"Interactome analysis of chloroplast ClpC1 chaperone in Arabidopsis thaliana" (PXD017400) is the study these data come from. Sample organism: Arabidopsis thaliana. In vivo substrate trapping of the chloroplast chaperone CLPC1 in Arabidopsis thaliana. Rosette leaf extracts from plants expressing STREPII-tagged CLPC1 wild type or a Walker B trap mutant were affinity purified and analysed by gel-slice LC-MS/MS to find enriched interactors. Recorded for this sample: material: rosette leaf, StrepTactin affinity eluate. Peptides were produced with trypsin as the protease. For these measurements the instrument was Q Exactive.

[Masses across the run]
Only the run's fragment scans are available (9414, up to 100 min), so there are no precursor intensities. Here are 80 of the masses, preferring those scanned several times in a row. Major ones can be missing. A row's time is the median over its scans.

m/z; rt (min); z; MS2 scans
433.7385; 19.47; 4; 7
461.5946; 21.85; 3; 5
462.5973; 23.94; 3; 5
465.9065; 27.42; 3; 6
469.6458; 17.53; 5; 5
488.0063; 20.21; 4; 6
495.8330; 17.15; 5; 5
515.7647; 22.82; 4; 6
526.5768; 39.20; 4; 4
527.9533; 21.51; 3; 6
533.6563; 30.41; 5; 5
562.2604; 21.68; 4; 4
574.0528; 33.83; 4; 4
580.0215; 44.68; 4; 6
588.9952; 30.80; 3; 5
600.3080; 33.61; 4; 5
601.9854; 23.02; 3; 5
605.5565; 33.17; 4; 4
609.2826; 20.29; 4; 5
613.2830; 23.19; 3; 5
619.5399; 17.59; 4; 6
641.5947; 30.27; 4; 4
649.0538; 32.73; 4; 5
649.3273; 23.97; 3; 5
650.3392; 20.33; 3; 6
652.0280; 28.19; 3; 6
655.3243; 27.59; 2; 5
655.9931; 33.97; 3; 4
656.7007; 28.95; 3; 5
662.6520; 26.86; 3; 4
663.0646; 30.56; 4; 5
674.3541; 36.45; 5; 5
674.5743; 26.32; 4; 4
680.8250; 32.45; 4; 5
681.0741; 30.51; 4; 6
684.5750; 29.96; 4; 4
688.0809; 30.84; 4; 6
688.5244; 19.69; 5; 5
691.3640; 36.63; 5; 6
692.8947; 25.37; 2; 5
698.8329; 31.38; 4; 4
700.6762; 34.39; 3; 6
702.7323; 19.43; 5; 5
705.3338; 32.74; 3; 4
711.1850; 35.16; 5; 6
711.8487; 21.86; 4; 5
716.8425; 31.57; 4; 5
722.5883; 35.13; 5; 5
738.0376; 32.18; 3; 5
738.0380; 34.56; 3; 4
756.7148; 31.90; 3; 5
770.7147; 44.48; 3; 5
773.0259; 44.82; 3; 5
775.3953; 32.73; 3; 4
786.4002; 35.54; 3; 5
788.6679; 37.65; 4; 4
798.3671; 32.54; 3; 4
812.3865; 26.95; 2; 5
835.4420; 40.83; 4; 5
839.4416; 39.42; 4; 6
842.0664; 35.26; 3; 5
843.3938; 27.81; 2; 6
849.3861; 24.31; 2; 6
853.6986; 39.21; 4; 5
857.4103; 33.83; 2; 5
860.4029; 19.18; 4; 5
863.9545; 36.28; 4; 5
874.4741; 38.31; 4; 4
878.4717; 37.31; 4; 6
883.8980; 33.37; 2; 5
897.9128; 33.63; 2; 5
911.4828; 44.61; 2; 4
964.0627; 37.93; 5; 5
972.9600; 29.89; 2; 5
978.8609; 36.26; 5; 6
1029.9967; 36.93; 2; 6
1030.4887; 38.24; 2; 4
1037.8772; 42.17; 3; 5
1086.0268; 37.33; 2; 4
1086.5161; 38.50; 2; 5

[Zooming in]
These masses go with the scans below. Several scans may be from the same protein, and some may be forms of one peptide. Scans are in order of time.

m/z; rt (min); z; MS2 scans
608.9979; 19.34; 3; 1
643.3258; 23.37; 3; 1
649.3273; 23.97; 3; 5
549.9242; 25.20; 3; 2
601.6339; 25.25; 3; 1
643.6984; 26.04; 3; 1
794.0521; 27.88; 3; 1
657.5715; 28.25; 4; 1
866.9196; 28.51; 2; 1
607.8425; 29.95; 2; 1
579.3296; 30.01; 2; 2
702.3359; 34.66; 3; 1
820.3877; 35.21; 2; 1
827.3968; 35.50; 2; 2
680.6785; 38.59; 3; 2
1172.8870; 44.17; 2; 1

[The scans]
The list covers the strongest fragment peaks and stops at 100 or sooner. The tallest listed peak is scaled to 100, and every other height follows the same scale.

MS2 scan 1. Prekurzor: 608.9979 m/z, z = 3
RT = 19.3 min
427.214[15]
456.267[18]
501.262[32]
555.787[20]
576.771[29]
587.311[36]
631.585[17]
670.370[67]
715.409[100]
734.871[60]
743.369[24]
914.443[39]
Marked peaks:
| m/z | ion |
|---|---|
| 427.214 | int PSEL |
| 456.267 | b8^2 |
| 555.787 | y10^2 |
| 587.311 | b5 |
| 670.370 | y6 |
| 715.409 | b6 |
| 734.871 | b13^2 |
| 914.443 | y8 |
Assignment: SRTIEKPVEDPSELPK
Reliability: 90%

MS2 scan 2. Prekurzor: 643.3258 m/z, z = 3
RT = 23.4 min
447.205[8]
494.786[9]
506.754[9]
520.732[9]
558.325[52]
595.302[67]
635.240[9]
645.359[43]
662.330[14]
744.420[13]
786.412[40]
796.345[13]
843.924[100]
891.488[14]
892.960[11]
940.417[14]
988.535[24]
Marked peaks:
| m/z | ion |
|---|---|
| 494.786 | y10^2 |
| 558.325 | y6 |
| 595.302 | y18^3 |
| 645.359 | y7 |
| 744.420 | y8 |
| 786.412 | y16^2 |
| 843.924 | y17^2 |
| 891.488 | y9 |
| 940.417 | b10 |
| 988.535 | y10 |
Assignment: SGPDSD(-h2o)GRVSPFVSPGVASK
Reliability: 25%
Other possibilities: SGPDS(-h2o)DGRVSPFVSPGVASK (5%); SGPDSDGRVS(-h2o)PFVSPGVASK (5%)

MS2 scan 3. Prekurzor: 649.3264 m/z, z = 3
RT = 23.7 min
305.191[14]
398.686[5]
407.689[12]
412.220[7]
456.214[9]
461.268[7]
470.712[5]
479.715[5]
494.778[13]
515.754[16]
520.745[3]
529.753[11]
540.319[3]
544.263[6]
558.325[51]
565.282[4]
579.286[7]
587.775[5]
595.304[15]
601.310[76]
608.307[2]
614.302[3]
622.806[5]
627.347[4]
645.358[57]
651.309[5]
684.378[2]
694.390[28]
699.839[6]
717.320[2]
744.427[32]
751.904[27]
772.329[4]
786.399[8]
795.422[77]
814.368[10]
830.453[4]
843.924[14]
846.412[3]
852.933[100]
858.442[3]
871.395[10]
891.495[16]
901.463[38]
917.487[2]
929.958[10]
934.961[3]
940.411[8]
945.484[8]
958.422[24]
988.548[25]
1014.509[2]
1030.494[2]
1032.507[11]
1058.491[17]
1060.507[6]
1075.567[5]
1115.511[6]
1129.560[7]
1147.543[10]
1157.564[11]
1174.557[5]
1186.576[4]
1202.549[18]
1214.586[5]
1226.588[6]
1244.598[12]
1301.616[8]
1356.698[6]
Marked peaks:
| m/z | ion |
|---|---|
| 412.220 | int PGVAS |
| 461.268 | y5 |
| 470.712 | b10-H2O^2 |
| 479.715 | b10^2 |
| 494.778 | y10^2 |
| 540.319 | y6-H2O |
| 558.325 | y6 |
| 601.310 | y18^3 |
| 627.347 | y7-H2O |
| 645.358 | y7 |
| 651.309 | b13^2 |
| 694.390 | y14^2 |
| 744.427 | y8 |
| 751.904 | y15^2 |
| 772.329 | b8 |
| 795.422 | y16^2 |
| 843.924 | y17-H2O^2 |
| 852.933 | y17^2 |
| 871.395 | b9 |
| 891.495 | y9 |
| 901.463 | y18^2 |
| 940.411 | b10-H2O |
| 958.422 | b10 |
| 988.548 | y10 |
| 1174.557 | a12 |
| 1202.549 | b12 |
| 1301.616 | b13 |
Assignment: SGPDSDGRVSPFVSPGVASK
Reliability: 99%

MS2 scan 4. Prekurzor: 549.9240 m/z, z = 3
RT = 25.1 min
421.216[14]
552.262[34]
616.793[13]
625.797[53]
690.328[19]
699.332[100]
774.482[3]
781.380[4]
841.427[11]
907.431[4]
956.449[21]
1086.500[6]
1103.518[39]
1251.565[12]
Marked peaks:
| m/z | ion |
|---|---|
| 421.216 | y7^2 |
| 552.262 | y9^2 |
| 616.793 | y10-H2O^2 |
| 625.797 | y10^2 |
| 690.328 | y11-H2O^2 |
| 699.332 | y11^2 |
| 841.427 | y7 |
| 956.449 | y8 |
| 1086.500 | y9-NH3 |
| 1103.518 | y9 |
Assignment: SYFFFDGRHNTEK
Reliability: 90%

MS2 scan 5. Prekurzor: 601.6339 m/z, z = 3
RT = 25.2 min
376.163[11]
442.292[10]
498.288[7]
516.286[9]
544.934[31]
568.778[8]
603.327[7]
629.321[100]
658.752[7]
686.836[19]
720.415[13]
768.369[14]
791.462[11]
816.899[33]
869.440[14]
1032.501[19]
Marked peaks:
| m/z | ion |
|---|---|
| 544.934 | y12^3 |
| 603.327 | y4 |
| 629.321 | y9^2 |
| 686.836 | y10^2 |
| 768.369 | y11^2 |
| 816.899 | y12^2 |
| 869.440 | y6 |
| 1032.501 | y7 |
Assignment: AVPYDPKYHEEWIR
Reliability: 99%

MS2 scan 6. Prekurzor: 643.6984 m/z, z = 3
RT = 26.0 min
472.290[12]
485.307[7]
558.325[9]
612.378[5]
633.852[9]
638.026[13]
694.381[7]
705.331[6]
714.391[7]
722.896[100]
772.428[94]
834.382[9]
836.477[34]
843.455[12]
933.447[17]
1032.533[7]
Marked peaks:
| m/z | ion |
|---|---|
| 472.290 | y8^2 |
| 485.307 | b5 |
| 638.026 | precursor-NH3^3 |
| 694.381 | y12^2 |
| 714.391 | y6-NH3 |
| 722.896 | y13^2 |
| 772.428 | b8 |
| 836.477 | y15^2 |
Assignment: GTVKVGETVDLVGLRETR
Reliability: 90%

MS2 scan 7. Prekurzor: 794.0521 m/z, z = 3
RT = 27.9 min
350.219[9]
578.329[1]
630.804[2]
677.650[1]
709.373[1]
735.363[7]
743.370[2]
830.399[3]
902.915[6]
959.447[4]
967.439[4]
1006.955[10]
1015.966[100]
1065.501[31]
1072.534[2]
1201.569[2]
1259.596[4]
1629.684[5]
Marked peaks:
| m/z | ion |
|---|---|
| 350.219 | b3 |
| 677.650 | y16^3 |
| 735.363 | y11^2 |
| 902.915 | y14^2 |
| 967.439 | y15^2 |
| 1006.955 | y16-H2O^2 |
| 1015.966 | y16^2 |
| 1065.501 | y17^2 |
Assignment: IHVPEGYDYELYNRNDINR
Reliability: 90%

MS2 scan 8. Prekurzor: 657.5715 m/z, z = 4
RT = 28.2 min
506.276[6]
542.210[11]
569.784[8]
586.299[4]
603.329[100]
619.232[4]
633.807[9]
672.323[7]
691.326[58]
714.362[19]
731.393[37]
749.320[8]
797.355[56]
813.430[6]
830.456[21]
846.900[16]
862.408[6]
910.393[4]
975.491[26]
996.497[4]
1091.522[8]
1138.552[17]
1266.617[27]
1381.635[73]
Marked peaks:
| m/z | ion |
|---|---|
| 569.784 | y10^2 |
| 633.807 | y11^2 |
| 691.326 | y12^2 |
| 714.362 | b9-H2O |
| 862.408 | b19^2 |
| 1138.552 | y10 |
| 1266.617 | y11 |
| 1381.635 | y12 |
Assignment: GGGGGYLAVSSPVSGDKAYASENEVQK
Reliability: 60%

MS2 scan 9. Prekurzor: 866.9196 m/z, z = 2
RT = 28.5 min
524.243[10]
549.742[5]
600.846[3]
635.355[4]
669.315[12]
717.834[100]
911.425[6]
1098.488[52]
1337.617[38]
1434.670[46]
Marked peaks:
| m/z | ion |
|---|---|
| 524.243 | y4 |
| 549.742 | y10^2 |
| 635.355 | b8 |
| 669.315 | y13^2 |
| 717.834 | y14^2 |
| 1098.488 | y10 |
| 1337.617 | y13 |
| 1434.670 | y14 |
Assignment: GLGAPPAAPASGFDGYER
Reliability: 60%

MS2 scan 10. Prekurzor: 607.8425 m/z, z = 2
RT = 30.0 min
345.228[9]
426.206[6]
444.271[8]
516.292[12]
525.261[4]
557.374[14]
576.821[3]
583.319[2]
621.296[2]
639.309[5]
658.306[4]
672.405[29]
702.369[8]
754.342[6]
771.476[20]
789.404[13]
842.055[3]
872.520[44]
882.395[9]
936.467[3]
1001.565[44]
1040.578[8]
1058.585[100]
Marked peaks:
| m/z | ion |
|---|---|
| 345.228 | y3 |
| 426.206 | b4-H2O |
| 525.261 | b5-H2O |
| 557.374 | y5 |
| 658.306 | b6 |
| 672.405 | y6 |
| 771.476 | y7 |
| 872.520 | y8 |
| 1001.565 | y9 |
| 1040.578 | b10 |
| 1058.585 | y10 |
Assignment: (cam)-VGETVDLVGLR
Reliability: 70%

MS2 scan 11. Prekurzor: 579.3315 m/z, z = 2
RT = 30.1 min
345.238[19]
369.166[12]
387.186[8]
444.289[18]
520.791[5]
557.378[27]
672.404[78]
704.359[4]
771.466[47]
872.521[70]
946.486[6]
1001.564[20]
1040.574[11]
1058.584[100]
Marked peaks:
| m/z | ion |
|---|---|
| 387.186 | b4 |
| 444.289 | y4 |
| 520.791 | y10-H2O^2 |
| 557.378 | y5 |
| 672.404 | y6 |
| 771.466 | y7 |
| 872.521 | y8 |
| 1001.564 | y9 |
| 1040.574 | y10-H2O |
| 1058.584 | y10 |
Assignment: VGETVDLVGLR
Reliability: 99%

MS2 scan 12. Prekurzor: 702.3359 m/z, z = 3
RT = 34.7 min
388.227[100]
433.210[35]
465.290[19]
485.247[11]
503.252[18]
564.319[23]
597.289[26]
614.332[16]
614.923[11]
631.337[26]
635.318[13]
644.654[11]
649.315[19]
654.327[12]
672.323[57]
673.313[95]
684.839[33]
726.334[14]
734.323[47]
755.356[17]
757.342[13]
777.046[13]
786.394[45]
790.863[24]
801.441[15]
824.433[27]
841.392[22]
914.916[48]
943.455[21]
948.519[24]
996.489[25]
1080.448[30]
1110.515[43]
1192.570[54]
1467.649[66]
Marked peaks: none
Assignment: unassigned

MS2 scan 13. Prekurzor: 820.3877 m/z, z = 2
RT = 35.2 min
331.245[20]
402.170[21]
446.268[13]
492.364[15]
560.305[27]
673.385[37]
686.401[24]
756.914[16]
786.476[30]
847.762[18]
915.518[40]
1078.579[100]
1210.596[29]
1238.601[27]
Marked peaks:
| m/z | ion |
|---|---|
| 402.170 | b4 |
| 446.268 | y4 |
| 560.305 | y5 |
| 673.385 | y6 |
| 786.476 | y7 |
| 915.518 | y8 |
| 1078.579 | y9 |
| 1238.601 | y10 |
Assignment: TGNEC(cam)YELLNDLAK
Reliability: 99%

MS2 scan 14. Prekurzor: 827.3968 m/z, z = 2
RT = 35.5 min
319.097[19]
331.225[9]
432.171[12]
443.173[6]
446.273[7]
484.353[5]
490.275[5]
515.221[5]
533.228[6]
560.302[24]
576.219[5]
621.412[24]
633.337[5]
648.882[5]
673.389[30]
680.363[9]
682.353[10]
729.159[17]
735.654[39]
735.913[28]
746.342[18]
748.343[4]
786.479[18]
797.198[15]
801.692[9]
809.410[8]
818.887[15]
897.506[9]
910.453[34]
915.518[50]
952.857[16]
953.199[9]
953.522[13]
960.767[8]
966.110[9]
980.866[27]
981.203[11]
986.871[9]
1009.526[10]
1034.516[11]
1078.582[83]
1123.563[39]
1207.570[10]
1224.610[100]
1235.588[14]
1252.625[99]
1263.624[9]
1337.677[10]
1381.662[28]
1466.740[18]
Compared with scan 13, the neutral mass is about 14.02 Da heavier. Recurring here: that scan's y5, y6, y7, y8 and y9. Shifted by that mass: scan 13's y10 to 1252.625.
Marked peaks:
| m/z | ion |
|---|---|
| 560.302 | y5 |
| 576.219 | b5 |
| 673.389 | y6 |
| 786.479 | y7 |
| 818.887 | precursor-NH3^2 |
| 897.506 | y8-H2O |
| 915.518 | y8 |
| 1078.582 | y9 |
| 1235.588 | y10-NH3 |
| 1252.625 | y10 |
| 1381.662 | y11 |
Assignment: TGNEC(pam)YELLNDLAK
Reliability: 90%

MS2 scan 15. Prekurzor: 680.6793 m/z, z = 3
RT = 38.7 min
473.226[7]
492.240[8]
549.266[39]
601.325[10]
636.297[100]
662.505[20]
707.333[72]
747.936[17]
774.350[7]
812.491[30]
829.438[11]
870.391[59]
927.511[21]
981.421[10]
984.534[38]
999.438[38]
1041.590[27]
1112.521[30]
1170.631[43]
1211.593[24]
Marked peaks:
| m/z | ion |
|---|---|
| 473.226 | b4 |
| 492.240 | y4 |
| 549.266 | y5 |
| 636.297 | y6 |
| 707.333 | y7 |
| 829.438 | b7 |
| 870.391 | y8 |
| 981.421 | y9-H2O |
| 999.438 | y9 |
| 1041.590 | b9 |
| 1112.521 | y10 |
| 1170.631 | b10 |
| 1211.593 | y11 |
Assignment: TLEEVKEVLEYASGSETR
Reliability: 99%

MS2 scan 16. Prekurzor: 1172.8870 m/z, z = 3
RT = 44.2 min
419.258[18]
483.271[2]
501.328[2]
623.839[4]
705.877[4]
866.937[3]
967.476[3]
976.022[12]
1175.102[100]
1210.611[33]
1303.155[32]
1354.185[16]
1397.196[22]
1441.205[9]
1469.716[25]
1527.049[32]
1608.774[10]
Marked peaks:
| m/z | ion |
|---|---|
| 623.839 | y10^2 |
| 976.022 | y16^2 |
| 1175.102 | y20^2 |
| 1210.611 | y21^2 |
| 1354.185 | y24^2 |
| 1441.205 | y26^2 |
| 1469.716 | y27^2 |
| 1608.774 | y29^2 |
Assignment: WNYDGSSTGQ(deam)APGEDSEVILYPQAIFRDPFR
Reliability: 50%

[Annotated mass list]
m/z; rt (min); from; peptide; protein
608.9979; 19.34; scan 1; SRTIEKPVEDPSELPK; GLN2
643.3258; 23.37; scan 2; SGPDSD(-h2o)GRVSPFVSPGVASK (only a guess); Flocculation protein (DUF1296) (Q0WUY5), if the peptide is right
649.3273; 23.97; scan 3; SGPDSDGRVSPFVSPGVASK; Flocculation protein (DUF1296) (Q0WUY5)
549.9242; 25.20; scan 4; SYFFFDGRHNTEK; ESM1
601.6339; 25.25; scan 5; AVPYDPKYHEEWIR; MORF8
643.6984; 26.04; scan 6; GTVKVGETVDLVGLRETR; TUFA
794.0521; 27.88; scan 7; IHVPEGYDYELYNRNDINR; RGP2
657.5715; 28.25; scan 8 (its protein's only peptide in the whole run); GGGGGYLAVSSPVSGDKAYASENEVQK (uncertain); AT4G01670 protein (Q8GXD3), if the peptide is right (rests on one peptide)
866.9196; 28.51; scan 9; GLGAPPAAPASGFDGYER (uncertain); At4g34450, if the peptide is right
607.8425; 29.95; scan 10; (cam)-VGETVDLVGLR (uncertain); TUFA, if the peptide is right
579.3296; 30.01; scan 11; VGETVDLVGLR; TUFA
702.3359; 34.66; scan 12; not assigned; -
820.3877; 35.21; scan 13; TGNEC(cam)YELLNDLAK; ESM1
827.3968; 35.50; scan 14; TGNEC(pam)YELLNDLAK; ESM1
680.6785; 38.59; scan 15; TLEEVKEVLEYASGSETR; QPT
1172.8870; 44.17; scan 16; WNYDGSSTGQ(deam)APGEDSEVILYPQAIFRDPFR (uncertain); GLN2, if the peptide is right

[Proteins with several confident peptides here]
- Scans 4, 13 and 14: 2 peptides of GDSL esterase/lipase ESM1 (ESM1, Q9LJG3). These scans cover residues 225-238 and 319-331 of its 392 residues.
- Scans 6 and 11: 2 peptides of Elongation factor Tu, chloroplastic (TUFA, P17745). These scans cover residues 312-329 of its 476 residues. Scan 10 may belong here too.